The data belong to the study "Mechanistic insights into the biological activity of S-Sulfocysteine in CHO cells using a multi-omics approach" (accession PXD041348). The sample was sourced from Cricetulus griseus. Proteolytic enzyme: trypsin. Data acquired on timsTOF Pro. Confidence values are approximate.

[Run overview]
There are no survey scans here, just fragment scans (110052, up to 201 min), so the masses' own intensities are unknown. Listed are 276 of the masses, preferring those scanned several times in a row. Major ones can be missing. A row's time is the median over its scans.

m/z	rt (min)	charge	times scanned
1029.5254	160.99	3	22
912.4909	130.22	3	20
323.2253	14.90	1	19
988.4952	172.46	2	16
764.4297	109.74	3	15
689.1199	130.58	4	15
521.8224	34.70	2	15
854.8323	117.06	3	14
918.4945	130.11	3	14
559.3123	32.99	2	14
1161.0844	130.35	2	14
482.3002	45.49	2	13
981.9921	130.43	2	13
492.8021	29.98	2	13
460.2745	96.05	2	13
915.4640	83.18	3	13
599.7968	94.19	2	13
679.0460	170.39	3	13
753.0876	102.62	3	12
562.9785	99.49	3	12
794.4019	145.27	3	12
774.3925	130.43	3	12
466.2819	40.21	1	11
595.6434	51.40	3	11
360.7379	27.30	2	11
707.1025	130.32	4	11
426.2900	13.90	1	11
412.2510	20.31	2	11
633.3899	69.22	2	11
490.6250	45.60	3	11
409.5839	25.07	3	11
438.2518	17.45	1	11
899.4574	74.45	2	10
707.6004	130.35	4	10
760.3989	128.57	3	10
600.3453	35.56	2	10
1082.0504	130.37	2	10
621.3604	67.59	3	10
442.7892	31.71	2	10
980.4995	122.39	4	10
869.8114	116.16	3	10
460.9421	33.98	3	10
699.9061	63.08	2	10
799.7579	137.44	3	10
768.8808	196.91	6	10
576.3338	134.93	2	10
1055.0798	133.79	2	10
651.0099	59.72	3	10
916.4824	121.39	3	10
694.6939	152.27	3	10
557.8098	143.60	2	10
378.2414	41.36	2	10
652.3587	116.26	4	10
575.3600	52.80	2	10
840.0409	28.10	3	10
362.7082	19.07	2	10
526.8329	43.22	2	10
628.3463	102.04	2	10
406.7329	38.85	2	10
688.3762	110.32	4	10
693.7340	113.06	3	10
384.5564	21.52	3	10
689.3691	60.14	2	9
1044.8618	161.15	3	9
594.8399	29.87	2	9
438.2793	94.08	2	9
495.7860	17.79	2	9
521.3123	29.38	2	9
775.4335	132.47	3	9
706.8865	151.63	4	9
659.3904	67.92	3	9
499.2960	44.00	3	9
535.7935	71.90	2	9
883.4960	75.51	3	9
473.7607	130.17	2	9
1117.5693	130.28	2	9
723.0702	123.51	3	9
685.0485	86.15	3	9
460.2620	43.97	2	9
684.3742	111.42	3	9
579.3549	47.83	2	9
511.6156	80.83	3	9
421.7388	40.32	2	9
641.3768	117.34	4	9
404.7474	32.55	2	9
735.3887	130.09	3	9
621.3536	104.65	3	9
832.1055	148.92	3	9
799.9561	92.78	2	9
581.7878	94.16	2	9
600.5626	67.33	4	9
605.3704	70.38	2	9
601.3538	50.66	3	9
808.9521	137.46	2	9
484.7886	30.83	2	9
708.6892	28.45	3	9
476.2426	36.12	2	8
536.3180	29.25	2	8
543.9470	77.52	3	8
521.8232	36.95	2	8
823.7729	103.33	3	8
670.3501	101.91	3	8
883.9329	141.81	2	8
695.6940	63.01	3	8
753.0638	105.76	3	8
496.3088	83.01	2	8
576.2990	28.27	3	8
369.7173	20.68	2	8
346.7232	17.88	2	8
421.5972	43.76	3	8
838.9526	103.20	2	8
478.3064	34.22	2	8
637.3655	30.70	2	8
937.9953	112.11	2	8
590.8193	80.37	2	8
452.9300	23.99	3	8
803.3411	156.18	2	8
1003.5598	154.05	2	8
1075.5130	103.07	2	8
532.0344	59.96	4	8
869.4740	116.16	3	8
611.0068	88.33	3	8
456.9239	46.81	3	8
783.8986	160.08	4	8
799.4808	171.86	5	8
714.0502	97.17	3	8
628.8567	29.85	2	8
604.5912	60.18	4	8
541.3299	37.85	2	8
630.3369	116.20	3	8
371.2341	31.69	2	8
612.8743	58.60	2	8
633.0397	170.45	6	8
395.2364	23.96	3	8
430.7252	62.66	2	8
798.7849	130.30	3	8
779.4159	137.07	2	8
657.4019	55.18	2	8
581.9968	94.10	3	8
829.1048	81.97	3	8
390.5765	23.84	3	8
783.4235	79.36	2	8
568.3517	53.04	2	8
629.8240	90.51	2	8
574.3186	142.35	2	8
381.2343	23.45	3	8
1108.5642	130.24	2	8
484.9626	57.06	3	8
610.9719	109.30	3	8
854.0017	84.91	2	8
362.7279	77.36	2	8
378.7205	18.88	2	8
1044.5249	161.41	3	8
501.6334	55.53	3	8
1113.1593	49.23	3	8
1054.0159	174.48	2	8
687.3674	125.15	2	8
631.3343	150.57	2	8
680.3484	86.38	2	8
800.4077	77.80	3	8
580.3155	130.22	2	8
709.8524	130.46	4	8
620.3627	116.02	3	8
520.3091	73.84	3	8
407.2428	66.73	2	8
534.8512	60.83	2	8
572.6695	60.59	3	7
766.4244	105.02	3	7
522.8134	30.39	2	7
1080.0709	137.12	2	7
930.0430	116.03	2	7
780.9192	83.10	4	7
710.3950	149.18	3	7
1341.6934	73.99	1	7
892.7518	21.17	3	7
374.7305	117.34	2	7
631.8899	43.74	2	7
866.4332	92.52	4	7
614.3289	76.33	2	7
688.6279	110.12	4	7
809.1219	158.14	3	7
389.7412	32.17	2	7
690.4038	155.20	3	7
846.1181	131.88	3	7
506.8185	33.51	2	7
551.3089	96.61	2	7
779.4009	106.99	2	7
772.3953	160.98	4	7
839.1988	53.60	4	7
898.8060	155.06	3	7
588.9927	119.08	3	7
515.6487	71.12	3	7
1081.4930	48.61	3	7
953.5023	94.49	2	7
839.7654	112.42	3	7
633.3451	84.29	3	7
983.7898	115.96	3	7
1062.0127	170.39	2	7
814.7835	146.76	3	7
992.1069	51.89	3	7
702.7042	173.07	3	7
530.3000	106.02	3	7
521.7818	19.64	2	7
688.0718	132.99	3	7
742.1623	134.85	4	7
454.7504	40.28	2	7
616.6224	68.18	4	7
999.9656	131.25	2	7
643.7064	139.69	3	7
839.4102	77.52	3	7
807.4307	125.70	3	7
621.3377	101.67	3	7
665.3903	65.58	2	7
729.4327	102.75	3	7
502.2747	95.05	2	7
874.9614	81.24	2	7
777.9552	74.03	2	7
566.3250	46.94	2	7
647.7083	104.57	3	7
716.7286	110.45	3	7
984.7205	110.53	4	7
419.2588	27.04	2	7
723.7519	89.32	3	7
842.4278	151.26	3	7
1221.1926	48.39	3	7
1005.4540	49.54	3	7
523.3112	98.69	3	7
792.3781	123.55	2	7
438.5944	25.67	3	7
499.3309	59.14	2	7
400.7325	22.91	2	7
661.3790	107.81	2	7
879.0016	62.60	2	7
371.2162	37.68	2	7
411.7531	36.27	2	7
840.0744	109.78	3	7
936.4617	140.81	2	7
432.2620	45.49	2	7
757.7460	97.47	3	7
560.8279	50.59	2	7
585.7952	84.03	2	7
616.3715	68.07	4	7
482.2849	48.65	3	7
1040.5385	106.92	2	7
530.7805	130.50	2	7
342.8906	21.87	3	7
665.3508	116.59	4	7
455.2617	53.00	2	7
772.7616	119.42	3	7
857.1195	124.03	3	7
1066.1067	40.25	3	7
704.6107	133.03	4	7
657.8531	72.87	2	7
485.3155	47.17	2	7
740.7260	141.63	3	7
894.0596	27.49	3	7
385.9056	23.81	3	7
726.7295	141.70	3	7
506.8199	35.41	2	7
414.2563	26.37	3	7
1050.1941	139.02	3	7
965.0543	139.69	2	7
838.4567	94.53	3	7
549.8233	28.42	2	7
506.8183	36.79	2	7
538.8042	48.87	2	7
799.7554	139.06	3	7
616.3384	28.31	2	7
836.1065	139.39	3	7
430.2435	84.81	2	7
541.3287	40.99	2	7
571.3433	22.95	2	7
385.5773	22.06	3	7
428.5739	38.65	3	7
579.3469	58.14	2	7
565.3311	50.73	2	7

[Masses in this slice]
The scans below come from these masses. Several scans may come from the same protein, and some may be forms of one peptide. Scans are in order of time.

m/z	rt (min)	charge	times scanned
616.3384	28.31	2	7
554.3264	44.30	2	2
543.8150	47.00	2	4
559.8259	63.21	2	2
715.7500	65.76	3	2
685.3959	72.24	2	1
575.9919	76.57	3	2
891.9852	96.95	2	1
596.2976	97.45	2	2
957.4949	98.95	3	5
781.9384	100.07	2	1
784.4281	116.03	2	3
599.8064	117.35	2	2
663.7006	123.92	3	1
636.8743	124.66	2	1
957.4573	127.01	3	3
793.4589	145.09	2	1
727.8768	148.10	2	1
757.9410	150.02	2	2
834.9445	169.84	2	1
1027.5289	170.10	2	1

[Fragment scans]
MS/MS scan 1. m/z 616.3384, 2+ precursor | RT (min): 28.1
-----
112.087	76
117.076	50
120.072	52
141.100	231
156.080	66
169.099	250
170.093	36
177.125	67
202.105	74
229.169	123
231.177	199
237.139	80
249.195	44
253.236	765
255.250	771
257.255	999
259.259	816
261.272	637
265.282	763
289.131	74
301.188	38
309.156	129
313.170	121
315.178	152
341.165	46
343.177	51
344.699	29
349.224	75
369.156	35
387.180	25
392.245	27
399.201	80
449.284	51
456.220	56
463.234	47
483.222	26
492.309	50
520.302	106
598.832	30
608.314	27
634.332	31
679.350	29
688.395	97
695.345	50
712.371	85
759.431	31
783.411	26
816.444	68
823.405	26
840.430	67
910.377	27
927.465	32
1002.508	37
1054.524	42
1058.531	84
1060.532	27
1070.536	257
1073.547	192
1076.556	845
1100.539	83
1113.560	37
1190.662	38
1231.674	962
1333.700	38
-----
Peaks accounted for:
712.371	y8+
783.411	y9+ +A
840.430	y10+ +G
392.245	b1+ +[TMTpro]-S
520.302	b3+ +GA
688.395	b5+ +PA
759.431	b6+ +A
816.444	b7+ +G
399.201	y4-NH3+
456.220	y5-NH3+
695.345	y8-NH3+
823.405	y10-NH3+
492.309	a3+
1231.674	precursor+
112.087	immonium R-NH3
Call: [TMTpro]-SGAPAAGPGSR - 0.90
Protein: T-complex protein 1 subunit delta (Cct4, A0A8C2MDL6)

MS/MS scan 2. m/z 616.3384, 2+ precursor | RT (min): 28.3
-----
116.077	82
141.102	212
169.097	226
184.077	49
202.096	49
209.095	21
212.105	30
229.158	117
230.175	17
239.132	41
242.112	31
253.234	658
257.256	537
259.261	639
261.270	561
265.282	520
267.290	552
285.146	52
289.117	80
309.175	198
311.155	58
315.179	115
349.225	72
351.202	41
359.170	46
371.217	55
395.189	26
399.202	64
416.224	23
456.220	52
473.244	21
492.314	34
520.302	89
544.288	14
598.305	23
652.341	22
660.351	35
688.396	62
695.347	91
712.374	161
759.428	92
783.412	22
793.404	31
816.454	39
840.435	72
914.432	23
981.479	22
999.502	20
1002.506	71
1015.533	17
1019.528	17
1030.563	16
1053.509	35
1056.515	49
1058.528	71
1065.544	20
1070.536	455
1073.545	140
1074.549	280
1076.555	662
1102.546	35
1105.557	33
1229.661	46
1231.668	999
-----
The same precursor as scan 1 and at about the same time. Recurring here: that scan's b3+, b5+, b6+, b7+, y8+, y9+ and y10+.
Peaks accounted for:
416.224	y4+
473.244	y5+ +G
544.288	y6+ +A
712.374	y8+ +PA
783.412	y9+ +A
840.435	y10+ +G
520.302	b3+ +[TMTpro]-SGA
688.396	b5+ +PA
759.428	b6+ +A
816.454	b7+ +G
399.202	y4-NH3+
456.220	y5-NH3+
598.305	y7-NH3+
695.347	y8-NH3+
492.314	a3+
1231.668	precursor+
Call: [TMTpro]-SGAPAAGPGSR - 0.90
Protein: T-complex protein 1 subunit delta (Cct4, A0A8C2MDL6)

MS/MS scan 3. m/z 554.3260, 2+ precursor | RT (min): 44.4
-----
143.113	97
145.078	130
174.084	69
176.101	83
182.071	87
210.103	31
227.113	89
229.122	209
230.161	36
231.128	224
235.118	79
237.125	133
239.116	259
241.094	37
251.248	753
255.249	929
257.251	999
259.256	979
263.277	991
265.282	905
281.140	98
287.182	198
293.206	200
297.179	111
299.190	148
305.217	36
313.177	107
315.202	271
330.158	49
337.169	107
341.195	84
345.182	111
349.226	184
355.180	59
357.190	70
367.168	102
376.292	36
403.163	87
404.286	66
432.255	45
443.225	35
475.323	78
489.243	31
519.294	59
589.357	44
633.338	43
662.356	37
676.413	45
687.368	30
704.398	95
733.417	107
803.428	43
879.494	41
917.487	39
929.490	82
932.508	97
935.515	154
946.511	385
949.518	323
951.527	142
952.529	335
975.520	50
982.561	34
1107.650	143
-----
Peaks accounted for:
432.255	y4+
519.294	y5+ +S
633.338	y6+ +N
404.286	b1+ +[TMTpro]-V
475.323	b2+ +A
589.357	b3+ +N
733.417	b5+ +SG
376.292	a1+
1107.650	precursor+
305.217	tag ion
Call: [TMTpro]-VANSGISR - 0.90
Protein: T-complex protein 1 subunit delta (Cct4, A0A8C2MDL6)

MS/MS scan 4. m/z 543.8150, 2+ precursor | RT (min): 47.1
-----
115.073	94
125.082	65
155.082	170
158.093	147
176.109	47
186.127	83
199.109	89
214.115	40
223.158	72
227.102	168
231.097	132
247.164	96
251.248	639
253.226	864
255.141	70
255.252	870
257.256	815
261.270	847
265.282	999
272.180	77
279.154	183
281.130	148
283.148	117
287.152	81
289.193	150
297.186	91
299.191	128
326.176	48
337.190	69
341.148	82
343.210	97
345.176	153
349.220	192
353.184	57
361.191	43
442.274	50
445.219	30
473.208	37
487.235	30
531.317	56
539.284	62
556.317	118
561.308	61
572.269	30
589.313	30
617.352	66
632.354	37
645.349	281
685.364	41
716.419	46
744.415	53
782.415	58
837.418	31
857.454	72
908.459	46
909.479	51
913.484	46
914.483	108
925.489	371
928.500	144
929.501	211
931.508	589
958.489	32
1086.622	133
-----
Peaks accounted for:
343.210	y3+ +APR
442.274	y4+ +V
556.317	y5+ +N
685.364	y6+ +E
645.349	b3+ +[TMTpro]-PEN
744.415	b4+ +V
158.093	y1-NH3+
255.141	y2-NH3+
326.176	y3-NH3+
539.284	y5-NH3+
617.352	a3+
716.419	a4+
1086.622	precursor+
Call: [TMTpro]-PENVAPR - 0.90
Protein: T-complex protein 1 subunit delta (Cct4, A0A8C2MDL6)

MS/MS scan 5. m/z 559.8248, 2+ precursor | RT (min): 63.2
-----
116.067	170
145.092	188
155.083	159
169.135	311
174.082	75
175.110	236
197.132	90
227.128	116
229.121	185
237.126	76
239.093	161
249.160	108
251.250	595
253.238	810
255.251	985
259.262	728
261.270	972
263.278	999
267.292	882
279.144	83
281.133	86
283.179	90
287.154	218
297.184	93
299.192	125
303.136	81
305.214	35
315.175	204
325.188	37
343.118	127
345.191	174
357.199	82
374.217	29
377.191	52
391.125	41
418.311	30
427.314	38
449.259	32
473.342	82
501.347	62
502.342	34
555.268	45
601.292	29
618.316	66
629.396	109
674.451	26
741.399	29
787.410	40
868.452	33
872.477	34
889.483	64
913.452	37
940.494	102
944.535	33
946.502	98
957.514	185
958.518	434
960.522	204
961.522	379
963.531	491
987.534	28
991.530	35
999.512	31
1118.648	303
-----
Peaks accounted for:
618.316	y5+
629.396	b3+ +[TMTpro]-PVQ
944.535	b6+ +LSD
237.126	y4-NH3++
601.292	y5-NH3+
473.342	a2+
1118.648	precursor+
305.214	tag ion
Call: [TMTpro]-PVQLSDR - 0.30
Protein: T-complex protein 1 subunit delta (Cct4, A0A8C2MDL6), if the peptide is right

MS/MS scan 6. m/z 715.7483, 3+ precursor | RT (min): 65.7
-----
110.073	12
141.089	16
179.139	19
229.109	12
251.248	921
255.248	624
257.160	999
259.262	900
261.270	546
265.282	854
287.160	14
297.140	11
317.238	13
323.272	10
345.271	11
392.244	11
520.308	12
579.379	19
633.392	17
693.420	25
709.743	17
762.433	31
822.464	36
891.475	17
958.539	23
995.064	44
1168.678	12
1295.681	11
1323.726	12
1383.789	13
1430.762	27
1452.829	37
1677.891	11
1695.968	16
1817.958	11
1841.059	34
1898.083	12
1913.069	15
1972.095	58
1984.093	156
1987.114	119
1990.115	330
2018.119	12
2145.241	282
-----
Peaks accounted for:
579.379	y2+ +QK[TMTpro]
693.420	y3+ +N
822.464	y4+ +E
1383.789	y6+ +EK[TMTpro]
392.244	b1+ +[TMTpro]-S
520.308	b2+ +Q
633.392	b3+ +L
762.433	b4+ +E
891.475	b5+ +E
1452.829	b7+ +K[TMTpro]E
1677.891	b9-NH3+
709.743	precursor-H2O+++
2145.241	precursor+
Call: [TMTpro]-SQLEEK[TMTpro]ENQK[TMTpro] - 0.90
Protein: Cystatin-B (Cstb, G3IKQ6)

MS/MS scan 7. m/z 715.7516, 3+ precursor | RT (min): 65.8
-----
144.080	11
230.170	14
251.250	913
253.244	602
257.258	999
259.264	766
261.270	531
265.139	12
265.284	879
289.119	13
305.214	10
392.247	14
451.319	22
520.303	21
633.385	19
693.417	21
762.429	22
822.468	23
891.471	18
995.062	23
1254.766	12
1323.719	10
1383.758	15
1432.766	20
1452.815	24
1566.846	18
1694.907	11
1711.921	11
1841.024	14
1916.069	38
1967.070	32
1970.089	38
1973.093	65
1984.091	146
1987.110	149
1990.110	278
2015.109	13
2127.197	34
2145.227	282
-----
Same precursor as scan 6 and at about the same time. Recurring here: that scan's b1+, b2+, b3+, b4+, b5+, b7+, y3+ and y4+.
Peaks accounted for:
451.319	y1+ +K[TMTpro]
693.417	y3+ +NQ
822.468	y4+ +E
1254.766	y5+ +K[TMTpro]
392.247	b1+ +[TMTpro]-S
520.303	b2+ +Q
633.385	b3+ +L
762.429	b4+ +E
891.471	b5+ +E
1452.815	b7+ +K[TMTpro]E
1566.846	b8+ +N
1694.907	b9+ +Q
2145.227	precursor+
305.214	tag ion
Call: [TMTpro]-SQLEEK[TMTpro]ENQK[TMTpro] - 0.90
Protein: Cystatin-B (Cstb, G3IKQ6)

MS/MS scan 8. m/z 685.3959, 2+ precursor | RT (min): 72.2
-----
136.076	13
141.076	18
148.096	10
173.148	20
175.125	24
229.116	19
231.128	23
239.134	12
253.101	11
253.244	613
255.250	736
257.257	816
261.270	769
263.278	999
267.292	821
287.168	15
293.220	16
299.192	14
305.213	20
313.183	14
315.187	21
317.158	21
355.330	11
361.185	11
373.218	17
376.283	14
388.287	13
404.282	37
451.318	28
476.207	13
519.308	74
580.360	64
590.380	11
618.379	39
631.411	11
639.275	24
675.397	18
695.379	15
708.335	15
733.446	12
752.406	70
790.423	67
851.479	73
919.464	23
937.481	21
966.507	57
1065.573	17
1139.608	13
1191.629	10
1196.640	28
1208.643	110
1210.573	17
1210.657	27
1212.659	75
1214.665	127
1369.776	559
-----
Peaks accounted for:
451.318	y1+ +K[TMTpro]
580.360	y2+ +E
695.379	y3+ +D
752.406	y4+ +G
851.479	y5+ +V
966.507	y6+ +D
404.282	b1+ +[TMTpro]-V
519.308	b2+ +D
618.379	b3+ +V
675.397	b4+ +G
790.423	b5+ +D
919.464	b6+ +E
376.283	a1+
590.380	a3+
1369.776	precursor+
305.213	tag ion
Call: [TMTpro]-VDVGDEK[TMTpro] - 0.90
Protein: Cystatin-B (Cstb, G3IKQ6)

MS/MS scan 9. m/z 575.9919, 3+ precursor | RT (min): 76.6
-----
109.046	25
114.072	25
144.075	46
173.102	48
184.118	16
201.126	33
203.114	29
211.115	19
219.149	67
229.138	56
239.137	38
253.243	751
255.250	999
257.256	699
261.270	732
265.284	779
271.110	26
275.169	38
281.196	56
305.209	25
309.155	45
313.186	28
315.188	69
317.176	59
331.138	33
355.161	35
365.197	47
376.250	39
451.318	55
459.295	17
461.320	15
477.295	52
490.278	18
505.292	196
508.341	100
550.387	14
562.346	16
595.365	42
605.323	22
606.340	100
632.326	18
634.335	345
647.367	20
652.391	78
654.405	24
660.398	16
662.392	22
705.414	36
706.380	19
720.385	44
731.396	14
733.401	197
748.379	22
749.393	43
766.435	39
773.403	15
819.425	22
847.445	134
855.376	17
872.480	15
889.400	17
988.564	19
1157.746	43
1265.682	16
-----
Peaks accounted for:
451.318	y1+ +K[TMTpro]
508.341	y2+ +G
595.365	y3+ +S
652.391	y4+ +G
766.435	y5+ +N
376.250	b1+ +[TMTpro]-A
505.292	b2+ +E
634.335	b3+ +E
733.401	b4+ +V
847.445	b5+ +N
477.295	a2+
606.340	a3+
Call: [TMTpro]-AEEVNLNGSGK[TMTpro] - 0.99
Protein: T-complex protein 1 subunit delta (Cct4, A0A8C2MDL6)

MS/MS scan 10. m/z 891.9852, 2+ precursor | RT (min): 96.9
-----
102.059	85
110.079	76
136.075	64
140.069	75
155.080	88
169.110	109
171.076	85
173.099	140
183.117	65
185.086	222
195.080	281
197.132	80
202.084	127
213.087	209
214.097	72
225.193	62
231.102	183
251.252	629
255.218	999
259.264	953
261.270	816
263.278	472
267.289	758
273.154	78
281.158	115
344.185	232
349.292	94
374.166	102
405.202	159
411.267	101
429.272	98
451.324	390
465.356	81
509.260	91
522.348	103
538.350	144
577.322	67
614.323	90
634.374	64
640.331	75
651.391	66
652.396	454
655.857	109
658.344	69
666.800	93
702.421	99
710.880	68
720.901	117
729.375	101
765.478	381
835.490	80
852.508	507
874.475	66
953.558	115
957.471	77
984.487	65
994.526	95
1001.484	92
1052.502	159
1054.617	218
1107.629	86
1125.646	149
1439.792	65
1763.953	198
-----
Peaks accounted for:
451.324	y1+ +K[TMTpro]
538.350	y2+ +S
652.396	y3+ +N
765.478	y4+ +L
852.508	y5+ +S
953.558	y6+ +T
1054.617	y7+ +T
1125.646	y8+ +A
1439.792	y11+ +LNS
231.102	b2+ +ET
344.185	b3+ +L
658.344	b6+ +LNS
729.375	b7+ +A
634.374	y3-H2O+
835.490	y5-NH3+
1107.629	y8-H2O+
213.087	b2-H2O+
640.331	b6-H2O+
1001.484	b10-NH3+
374.166	NSAT internal
Call: ETLLNSATTSLNSK[TMTpro] - 0.90
Protein: T-complex protein 1 subunit delta (Cct4, A0A8C2MDL6)

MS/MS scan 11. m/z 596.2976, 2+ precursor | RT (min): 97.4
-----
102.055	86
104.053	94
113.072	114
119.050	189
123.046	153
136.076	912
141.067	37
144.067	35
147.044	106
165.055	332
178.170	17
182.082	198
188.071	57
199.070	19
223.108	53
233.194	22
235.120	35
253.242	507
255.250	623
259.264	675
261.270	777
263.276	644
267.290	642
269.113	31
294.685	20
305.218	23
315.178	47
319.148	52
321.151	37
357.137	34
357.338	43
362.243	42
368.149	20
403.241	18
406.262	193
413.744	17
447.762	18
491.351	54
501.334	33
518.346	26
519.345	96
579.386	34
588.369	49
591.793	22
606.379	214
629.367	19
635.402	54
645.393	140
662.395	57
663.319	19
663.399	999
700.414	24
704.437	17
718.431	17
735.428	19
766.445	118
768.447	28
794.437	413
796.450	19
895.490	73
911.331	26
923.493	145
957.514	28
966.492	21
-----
Peaks accounted for:
182.082	y1+ +Y
269.113	y2+ +S
406.262	b1+ +[TMTpro]-T
519.345	b2+ +L
606.379	b3+ +S
663.399	b4+ +G
794.437	b5+ +M
923.493	b6+ +E
501.334	b2-H2O+
588.369	b3-H2O+
645.393	b4-H2O+
491.351	a2+
635.402	a4+
766.445	a5+
895.490	a6+
102.055	immonium E
104.053	immonium M
136.076	immonium Y
Call: [TMTpro]-TLSGMESY - 0.99
Protein: T-complex protein 1 subunit delta (Cct4, A0A8C2MDL6)

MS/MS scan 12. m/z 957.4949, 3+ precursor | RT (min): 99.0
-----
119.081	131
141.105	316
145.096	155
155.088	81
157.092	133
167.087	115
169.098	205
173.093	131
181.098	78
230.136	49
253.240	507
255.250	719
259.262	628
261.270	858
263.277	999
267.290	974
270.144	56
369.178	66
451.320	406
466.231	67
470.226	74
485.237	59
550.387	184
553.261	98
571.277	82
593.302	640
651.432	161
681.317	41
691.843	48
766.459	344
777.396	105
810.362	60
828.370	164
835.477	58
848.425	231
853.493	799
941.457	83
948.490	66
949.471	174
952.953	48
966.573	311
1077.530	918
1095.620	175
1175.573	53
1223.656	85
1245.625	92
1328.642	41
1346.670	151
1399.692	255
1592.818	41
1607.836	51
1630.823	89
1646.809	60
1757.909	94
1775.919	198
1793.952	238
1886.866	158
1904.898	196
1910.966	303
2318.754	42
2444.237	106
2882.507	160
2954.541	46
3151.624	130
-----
Peaks accounted for:
451.320	y1+ +K[TMTpro]
550.387	y2+ +V
651.432	y3+ +T
766.459	y4+ +D
853.493	y5+ +S
966.573	y6+ +I
1095.620	y7+ +E
1793.952	y14+
593.302	b3+ +[TMTpro]-C[Carbamidomethyl]GA
777.396	b5+ +PS
848.425	b6+ +A
949.471	b7+ +T
1077.530	b8+ +Q
1245.625	b10+ +PA
1346.670	b11+ +T
1904.898	b16+
835.477	y5-H2O+
1607.836	y12-H2O+
1775.919	y14-H2O+
1328.642	b11-H2O+
1399.692	b12-H2O+
1886.866	b16-H2O+
145.096	AT-CO internal
169.098	AP internal
173.093	AT internal
270.144	PAT internal
470.226	PATAE internal
485.237	PSATQ internal
Call: [TMTpro]-C[Carbamidomethyl]GAPSATQPATAETQEISDTVK[TMTpro] - 0.99
Protein: Cystatin-B (Cstb, G3IKQ6)

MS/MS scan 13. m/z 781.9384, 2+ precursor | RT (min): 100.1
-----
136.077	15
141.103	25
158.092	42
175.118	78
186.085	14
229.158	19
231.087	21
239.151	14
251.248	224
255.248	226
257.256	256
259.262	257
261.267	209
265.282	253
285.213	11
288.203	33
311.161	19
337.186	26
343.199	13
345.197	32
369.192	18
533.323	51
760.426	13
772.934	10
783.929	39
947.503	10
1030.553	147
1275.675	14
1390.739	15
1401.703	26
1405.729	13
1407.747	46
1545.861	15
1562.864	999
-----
Peaks accounted for:
175.118	y1+ +R
288.203	y2+ +L
1030.553	y10+
533.323	b2+ +[TMTpro]-ID
1275.675	b10+
158.092	y1-NH3+
772.934	precursor-H2O++
1562.864	precursor+
Call: [TMTpro]-IDPATATSVDLR - 0.75
Protein: T-complex protein 1 subunit delta (Cct4, A0A8C2MDL6), if the peptide is right

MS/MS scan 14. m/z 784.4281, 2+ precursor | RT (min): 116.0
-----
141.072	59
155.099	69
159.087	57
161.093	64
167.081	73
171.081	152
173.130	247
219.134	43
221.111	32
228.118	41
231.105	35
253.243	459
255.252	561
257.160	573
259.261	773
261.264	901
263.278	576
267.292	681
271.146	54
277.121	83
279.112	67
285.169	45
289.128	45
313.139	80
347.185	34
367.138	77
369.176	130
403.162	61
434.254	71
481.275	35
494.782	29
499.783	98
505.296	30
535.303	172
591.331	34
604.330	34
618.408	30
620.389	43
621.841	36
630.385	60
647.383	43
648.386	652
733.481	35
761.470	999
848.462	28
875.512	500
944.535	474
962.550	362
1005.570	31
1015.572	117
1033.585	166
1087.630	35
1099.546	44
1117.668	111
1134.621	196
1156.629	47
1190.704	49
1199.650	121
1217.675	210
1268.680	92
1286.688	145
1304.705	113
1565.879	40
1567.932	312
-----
Peaks accounted for:
434.254	b1+ +[TMTpro]-E
535.303	b2+ +T
648.386	b3+ +L
761.470	b4+ +L
875.512	b5+ +N
962.550	b6+ +S
1033.585	b7+ +A
1134.621	b8+ +T
944.535	b6-H2O+
1015.572	b7-H2O+
1217.675	b9-H2O+
1304.705	b10-H2O+
620.389	a3+
Call: [TMTpro]-ETLLNSATTSLN - 0.99
Protein: T-complex protein 1 subunit delta (Cct4, A0A8C2MDL6)

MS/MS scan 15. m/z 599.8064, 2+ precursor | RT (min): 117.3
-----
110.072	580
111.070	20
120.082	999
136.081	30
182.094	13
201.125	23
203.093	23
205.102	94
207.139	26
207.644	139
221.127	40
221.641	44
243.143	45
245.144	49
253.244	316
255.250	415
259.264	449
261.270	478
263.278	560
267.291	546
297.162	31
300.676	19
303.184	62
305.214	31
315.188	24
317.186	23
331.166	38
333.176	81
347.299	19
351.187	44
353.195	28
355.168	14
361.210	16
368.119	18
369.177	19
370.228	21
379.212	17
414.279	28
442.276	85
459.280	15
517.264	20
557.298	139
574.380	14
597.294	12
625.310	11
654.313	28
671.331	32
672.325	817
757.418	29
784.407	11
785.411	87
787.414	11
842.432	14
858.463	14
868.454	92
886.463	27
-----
Peaks accounted for:
442.276	b1+ +[TMTpro]-H
557.298	b2+ +D
672.325	b3+ +D
785.411	b4+ +L
886.463	b5+ +T
517.264	b6++ +F
654.313	b3-H2O+
868.454	b5-H2O+
414.279	a1+
757.418	a4+
858.463	a5+
110.072	immonium H
120.082	immonium F
305.214	tag ion
Call: [TMTpro]-HDDLTFF - 0.90
Protein: Cystatin-B (Cstb, G3IKQ6)

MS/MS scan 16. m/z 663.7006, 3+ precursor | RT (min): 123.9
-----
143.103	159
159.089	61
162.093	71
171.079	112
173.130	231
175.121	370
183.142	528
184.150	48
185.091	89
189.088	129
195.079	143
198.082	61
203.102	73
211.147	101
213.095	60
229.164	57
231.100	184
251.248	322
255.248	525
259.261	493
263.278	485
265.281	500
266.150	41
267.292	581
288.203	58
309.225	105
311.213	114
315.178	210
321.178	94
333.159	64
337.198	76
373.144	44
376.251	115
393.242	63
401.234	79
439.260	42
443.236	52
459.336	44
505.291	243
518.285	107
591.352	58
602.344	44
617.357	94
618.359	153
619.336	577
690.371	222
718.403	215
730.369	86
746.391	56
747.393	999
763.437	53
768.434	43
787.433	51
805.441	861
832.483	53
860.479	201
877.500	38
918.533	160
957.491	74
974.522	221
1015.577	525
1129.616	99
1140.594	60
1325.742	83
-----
Peaks accounted for:
175.121	y1+ +R
288.203	y2+ +L
518.285	y4+ +TE
617.357	y5+ +V
718.403	y6+ +T
805.441	y7+ +S
918.533	y8+ +I
1015.577	y9+ +P
1129.616	y10+ +N
376.251	b1+ +[TMTpro]-A
505.291	b2+ +E
619.336	b3+ +N
690.371	b4+ +A
747.393	b5+ +G
860.479	b6+ +L
974.522	b7+ +N
787.433	y7-H2O+
730.369	b5-NH3+
957.491	b7-NH3+
832.483	a6+
189.088	ST internal
Call: [TMTpro]-AENAGLNPISTVTELR - 0.99
Protein: T-complex protein 1 subunit delta (Cct4, A0A8C2MDL6)

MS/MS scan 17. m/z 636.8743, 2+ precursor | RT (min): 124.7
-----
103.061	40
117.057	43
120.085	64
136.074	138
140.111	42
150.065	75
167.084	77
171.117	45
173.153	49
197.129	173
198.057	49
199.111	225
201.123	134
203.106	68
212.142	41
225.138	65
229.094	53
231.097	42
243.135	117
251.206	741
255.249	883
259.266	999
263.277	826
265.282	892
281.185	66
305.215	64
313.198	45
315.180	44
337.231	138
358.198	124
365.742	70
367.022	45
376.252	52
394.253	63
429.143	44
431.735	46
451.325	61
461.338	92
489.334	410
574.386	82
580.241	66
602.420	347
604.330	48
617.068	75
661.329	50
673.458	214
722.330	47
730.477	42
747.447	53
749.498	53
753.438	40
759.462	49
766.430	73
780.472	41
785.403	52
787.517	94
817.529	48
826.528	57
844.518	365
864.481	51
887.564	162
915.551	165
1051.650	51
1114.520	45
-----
Peaks accounted for:
358.198	y3+ +PEI
376.252	b1+ +[TMTpro]-A
489.334	b2+ +L
602.420	b3+ +I
673.458	b4+ +A
730.477	b5+ +G
844.518	b7+ +GG
915.551	b8+ +A
243.135	y2-H2O+
461.338	a2+
887.564	a8+
305.215	tag ion
Call: [TMTpro]-ALIAGGGAPEI - 0.99
Protein: T-complex protein 1 subunit delta (Cct4, A0A8C2MDL6)

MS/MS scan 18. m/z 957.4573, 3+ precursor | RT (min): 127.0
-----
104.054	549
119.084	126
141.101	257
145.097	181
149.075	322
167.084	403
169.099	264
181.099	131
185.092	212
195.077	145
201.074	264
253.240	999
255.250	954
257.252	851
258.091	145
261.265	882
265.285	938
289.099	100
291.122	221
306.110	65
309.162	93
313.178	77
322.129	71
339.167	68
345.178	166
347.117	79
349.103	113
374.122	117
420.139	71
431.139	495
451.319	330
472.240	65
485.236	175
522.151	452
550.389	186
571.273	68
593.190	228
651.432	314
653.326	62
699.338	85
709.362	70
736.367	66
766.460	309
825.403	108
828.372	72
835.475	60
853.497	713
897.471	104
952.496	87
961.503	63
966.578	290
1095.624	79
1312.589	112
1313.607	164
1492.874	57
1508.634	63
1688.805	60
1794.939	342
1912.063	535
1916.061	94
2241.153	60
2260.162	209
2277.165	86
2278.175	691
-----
The same precursor as scan 12, but 28 min later. A modification may sit on another residue here, which would move the fragments between the two sites. Shared peaks include that scan's y1+, y2+, y3+, y4+, y5+, y6+ and y7+.
Peaks accounted for:
451.319	y1+ +K[TMTpro]
550.389	y2+ +V
651.432	y3+ +T
766.460	y4+ +D
853.497	y5+ +S
966.578	y6+ +I
1095.624	y7+ +E
897.471	y14++
961.503	y15++ +Q
2278.175	y19+
522.151	b4+
593.190	b5+ +A
835.475	y5-H2O+
952.496	y15-H2O++
2260.162	y19-H2O+
289.099	C[Carbamidomethyl]GA internal
420.139	MC[Carbamidomethyl]GA internal
472.240	TQEI internal
485.236	PSATQ internal
571.273	PATAET internal
104.054	immonium M
Call: [Acetyl]-MMC[Carbamidomethyl]GAPSATQPATAETQEISDTVK[TMTpro] - 0.90
Protein: Cystatin-B (Cstb, G3IKQ6)

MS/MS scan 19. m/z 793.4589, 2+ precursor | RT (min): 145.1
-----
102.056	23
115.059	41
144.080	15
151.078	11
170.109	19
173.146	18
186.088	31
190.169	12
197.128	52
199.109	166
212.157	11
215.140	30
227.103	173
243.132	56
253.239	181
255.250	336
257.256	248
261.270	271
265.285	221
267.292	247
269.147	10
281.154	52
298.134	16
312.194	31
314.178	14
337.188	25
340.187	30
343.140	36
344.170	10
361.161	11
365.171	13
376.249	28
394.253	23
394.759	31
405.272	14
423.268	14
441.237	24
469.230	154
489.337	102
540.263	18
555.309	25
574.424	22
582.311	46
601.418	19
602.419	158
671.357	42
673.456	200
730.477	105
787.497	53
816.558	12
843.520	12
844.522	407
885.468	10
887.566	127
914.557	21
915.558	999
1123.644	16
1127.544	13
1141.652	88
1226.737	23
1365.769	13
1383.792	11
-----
Against scan 17, this peptide measures about 313.17 Da heavier. Recurring here: that scan's b1+, b2+, b3+, b4+, b5+, b7+ and b8+. Moved by the same mass: scan 17's y3+ to 671.357 (y6+ here).
Peaks accounted for:
671.357	y6+
376.249	b1+ +[TMTpro]-A
489.337	b2+ +L
602.419	b3+ +I
673.456	b4+ +A
730.477	b5+ +G
787.497	b6+ +G
844.522	b7+ +G
915.558	b8+ +A
1141.652	b10+ +PE
1383.792	b12+ +IE
1123.644	b10-H2O+
1365.769	b12-H2O+
574.424	a3+
887.566	a8+
186.088	AGG internal
199.109	PE-CO internal
215.140	EI-CO internal
227.103	PE internal
243.132	EI internal
340.187	PEI internal
469.230	PEIE internal
582.311	PEIEL internal
102.056	immonium E
Call: [TMTpro]-ALIAGGGAPEIELA - 0.99
Protein: T-complex protein 1 subunit delta (Cct4, A0A8C2MDL6)

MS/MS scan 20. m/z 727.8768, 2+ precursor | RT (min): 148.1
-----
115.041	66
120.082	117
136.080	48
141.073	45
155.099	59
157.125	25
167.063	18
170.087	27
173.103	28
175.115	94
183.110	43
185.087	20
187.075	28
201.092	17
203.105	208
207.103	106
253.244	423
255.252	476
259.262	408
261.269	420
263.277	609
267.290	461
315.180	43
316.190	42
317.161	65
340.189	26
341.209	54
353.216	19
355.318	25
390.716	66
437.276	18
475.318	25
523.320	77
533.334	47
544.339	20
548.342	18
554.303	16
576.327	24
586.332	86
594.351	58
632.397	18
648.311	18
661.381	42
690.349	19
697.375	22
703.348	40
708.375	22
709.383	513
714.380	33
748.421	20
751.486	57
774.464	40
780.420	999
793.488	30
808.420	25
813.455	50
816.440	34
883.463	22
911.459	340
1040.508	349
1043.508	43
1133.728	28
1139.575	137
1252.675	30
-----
Peaks accounted for:
203.105	y2+ +PS
316.190	y3+ +I
523.320	b2+ +[TMTpro]-AF
594.351	b3+ +A
709.383	b4+ +D
780.420	b5+ +A
911.459	b6+ +M
1040.508	b7+ +E
1139.575	b8+ +V
1252.675	b9+ +I
883.463	a6+
120.082	immonium F
Call: [TMTpro]-AFADAMEVIPS - 0.99
Protein: T-complex protein 1 subunit delta (Cct4, A0A8C2MDL6)

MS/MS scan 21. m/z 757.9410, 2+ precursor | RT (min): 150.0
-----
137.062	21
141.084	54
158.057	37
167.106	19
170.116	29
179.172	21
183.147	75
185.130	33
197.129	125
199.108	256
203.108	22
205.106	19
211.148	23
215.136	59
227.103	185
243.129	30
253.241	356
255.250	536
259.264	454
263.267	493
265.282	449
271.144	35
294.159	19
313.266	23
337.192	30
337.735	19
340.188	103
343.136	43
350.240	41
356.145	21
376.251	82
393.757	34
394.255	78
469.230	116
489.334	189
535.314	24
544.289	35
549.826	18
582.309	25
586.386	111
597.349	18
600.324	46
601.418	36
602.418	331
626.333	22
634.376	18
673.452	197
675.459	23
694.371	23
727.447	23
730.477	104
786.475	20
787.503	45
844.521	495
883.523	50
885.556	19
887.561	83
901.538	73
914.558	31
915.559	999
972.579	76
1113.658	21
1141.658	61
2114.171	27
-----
Relative to scan 19, the neutral mass is about 71.04 Da lighter. Recurring here: scan 19's b2+, b3+, b4+, b5+, b6+, b7+, b8+ and b10+. Moved by the same mass: scan 19's y6+ to 600.324 (y5+ here).
Peaks accounted for:
600.324	y5+
376.251	b1+ +[TMTpro]-A
489.334	b2+ +L
602.418	b3+ +I
673.452	b4+ +A
730.477	b5+ +G
787.503	b6+ +G
844.521	b7+ +G
915.559	b8+ +A
1141.658	b10+ +PE
582.309	y5-H2O+
887.561	a8+
1113.658	a10+
340.188	PEI internal
469.230	PEIE internal
Call: [TMTpro]-ALIAGGGAPEIEL - 0.99
Protein: T-complex protein 1 subunit delta (Cct4, A0A8C2MDL6)

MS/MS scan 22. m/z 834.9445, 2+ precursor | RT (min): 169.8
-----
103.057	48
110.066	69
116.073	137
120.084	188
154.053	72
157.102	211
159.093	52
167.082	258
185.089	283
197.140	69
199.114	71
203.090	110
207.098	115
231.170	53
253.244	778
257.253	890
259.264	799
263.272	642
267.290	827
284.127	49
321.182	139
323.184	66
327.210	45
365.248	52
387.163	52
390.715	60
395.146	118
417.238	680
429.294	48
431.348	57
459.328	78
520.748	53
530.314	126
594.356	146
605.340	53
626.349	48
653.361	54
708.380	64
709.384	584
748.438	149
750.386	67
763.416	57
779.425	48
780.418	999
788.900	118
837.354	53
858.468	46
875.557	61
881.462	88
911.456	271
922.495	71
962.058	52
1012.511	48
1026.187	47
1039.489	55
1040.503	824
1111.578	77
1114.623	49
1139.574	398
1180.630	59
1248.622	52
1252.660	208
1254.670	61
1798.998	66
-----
Relative to scan 20, the neutral mass is about 214.14 Da heavier. Recurring here: scan 20's b3+, b4+, b5+, b6+, b7+, b8+ and b9+. Moved by the same mass: scan 20's y2+ to 417.238 (y4+ here), y3+ to 530.314 (y5+ here).
Peaks accounted for:
417.238	y4+
530.314	y5+ +I
594.356	b3+ +[TMTpro]-AFA
709.384	b4+ +D
780.418	b5+ +A
911.456	b6+ +M
1040.503	b7+ +E
1139.574	b8+ +V
1252.660	b9+ +I
1012.511	a7+
1111.578	a8+
Call: [TMTpro]-AFADAMEVIPSTL - 0.99
Protein: T-complex protein 1 subunit delta (Cct4, A0A8C2MDL6)

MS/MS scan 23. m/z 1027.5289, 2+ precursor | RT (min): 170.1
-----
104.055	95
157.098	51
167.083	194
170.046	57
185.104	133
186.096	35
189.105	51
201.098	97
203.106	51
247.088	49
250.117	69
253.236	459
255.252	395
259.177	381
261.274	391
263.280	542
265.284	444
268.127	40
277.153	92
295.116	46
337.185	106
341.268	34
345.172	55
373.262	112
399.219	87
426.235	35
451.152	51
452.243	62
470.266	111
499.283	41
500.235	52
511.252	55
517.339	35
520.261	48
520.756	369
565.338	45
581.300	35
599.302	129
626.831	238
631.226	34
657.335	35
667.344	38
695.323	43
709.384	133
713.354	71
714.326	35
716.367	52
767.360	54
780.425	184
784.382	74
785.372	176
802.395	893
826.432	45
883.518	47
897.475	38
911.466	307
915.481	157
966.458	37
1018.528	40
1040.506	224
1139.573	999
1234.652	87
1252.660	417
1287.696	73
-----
Against scan 22, the neutral mass is about 385.17 Da heavier. The peaks in common include that scan's b4+, b5+, b6+, b7+, b8+ and b9+. Moved by the same mass: that scan's y4+ to 802.395 (y8+ here), y5+ to 915.481 (y9+ here).
Peaks accounted for:
802.395	y8+
915.481	y9+ +I
709.384	b4+
780.425	b5+ +A
911.466	b6+ +M
1040.506	b7+ +E
1139.573	b8+ +V
1252.660	b9+ +I
500.235	y5-NH3+
784.382	y8-H2O+
785.372	y8-NH3+
897.475	y9-H2O+
1234.652	b9-H2O+
1018.528	precursor-H2O++
599.302	PSTLAE internal
104.055	immonium M
Call: [TMTpro]-AFADAMEVIPSTLAENA - 0.85
Protein: T-complex protein 1 subunit delta (Cct4, A0A8C2MDL6)

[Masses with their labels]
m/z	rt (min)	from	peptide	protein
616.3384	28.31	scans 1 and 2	[TMTpro]-SGAPAAGPGSR	Cct4
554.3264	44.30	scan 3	[TMTpro]-VANSGISR	Cct4
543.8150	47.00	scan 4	[TMTpro]-PENVAPR	Cct4
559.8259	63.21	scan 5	[TMTpro]-PVQLSDR (only a guess)	Cct4, if the peptide is right
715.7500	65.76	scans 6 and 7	[TMTpro]-SQLEEK[TMTpro]ENQK[TMTpro]	Cstb
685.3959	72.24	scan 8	[TMTpro]-VDVGDEK[TMTpro]	Cstb
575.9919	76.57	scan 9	[TMTpro]-AEEVNLNGSGK[TMTpro]	Cct4
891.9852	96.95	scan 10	ETLLNSATTSLNSK[TMTpro]	Cct4
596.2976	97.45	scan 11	[TMTpro]-TLSGMESY	Cct4
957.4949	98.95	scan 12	[TMTpro]-C[Carbamidomethyl]GAPSATQPATAETQEISDTVK[TMTpro]	Cstb
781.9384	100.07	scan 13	[TMTpro]-IDPATATSVDLR (uncertain)	Cct4, if the peptide is right
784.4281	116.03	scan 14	[TMTpro]-ETLLNSATTSLN	Cct4
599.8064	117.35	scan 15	[TMTpro]-HDDLTFF	Cstb
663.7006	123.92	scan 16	[TMTpro]-AENAGLNPISTVTELR	Cct4
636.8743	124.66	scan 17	[TMTpro]-ALIAGGGAPEI	Cct4
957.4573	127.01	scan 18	[Acetyl]-MMC[Carbamidomethyl]GAPSATQPATAETQEISDTVK[TMTpro]	Cstb
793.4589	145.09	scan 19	[TMTpro]-ALIAGGGAPEIELA	Cct4
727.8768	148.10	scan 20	[TMTpro]-AFADAMEVIPS	Cct4
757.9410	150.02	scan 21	[TMTpro]-ALIAGGGAPEIEL	Cct4
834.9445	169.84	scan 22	[TMTpro]-AFADAMEVIPSTL	Cct4
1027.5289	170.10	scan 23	[TMTpro]-AFADAMEVIPSTLAENA	Cct4

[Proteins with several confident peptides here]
- Scans 1, 2, 3, 4, 9, 10, 11, 14, 16, 17, 19, 20, 21, 22 and 23: 14 peptides of T-complex protein 1 subunit delta (Cct4, A0A8C2MDL6). These scans cover residues 2-19, 161-174, 233-240, 362-372, 420-433, 442-449 and 453-481 of its 539 residues. Scans 5 and 13 may belong here too.
- Scans 6, 7, 8, 12, 15 and 18: 5 peptides of Cystatin-B (Cstb, G3IKQ6). These scans cover residues 1-34, 57-63 and 92-98 of its 98 residues.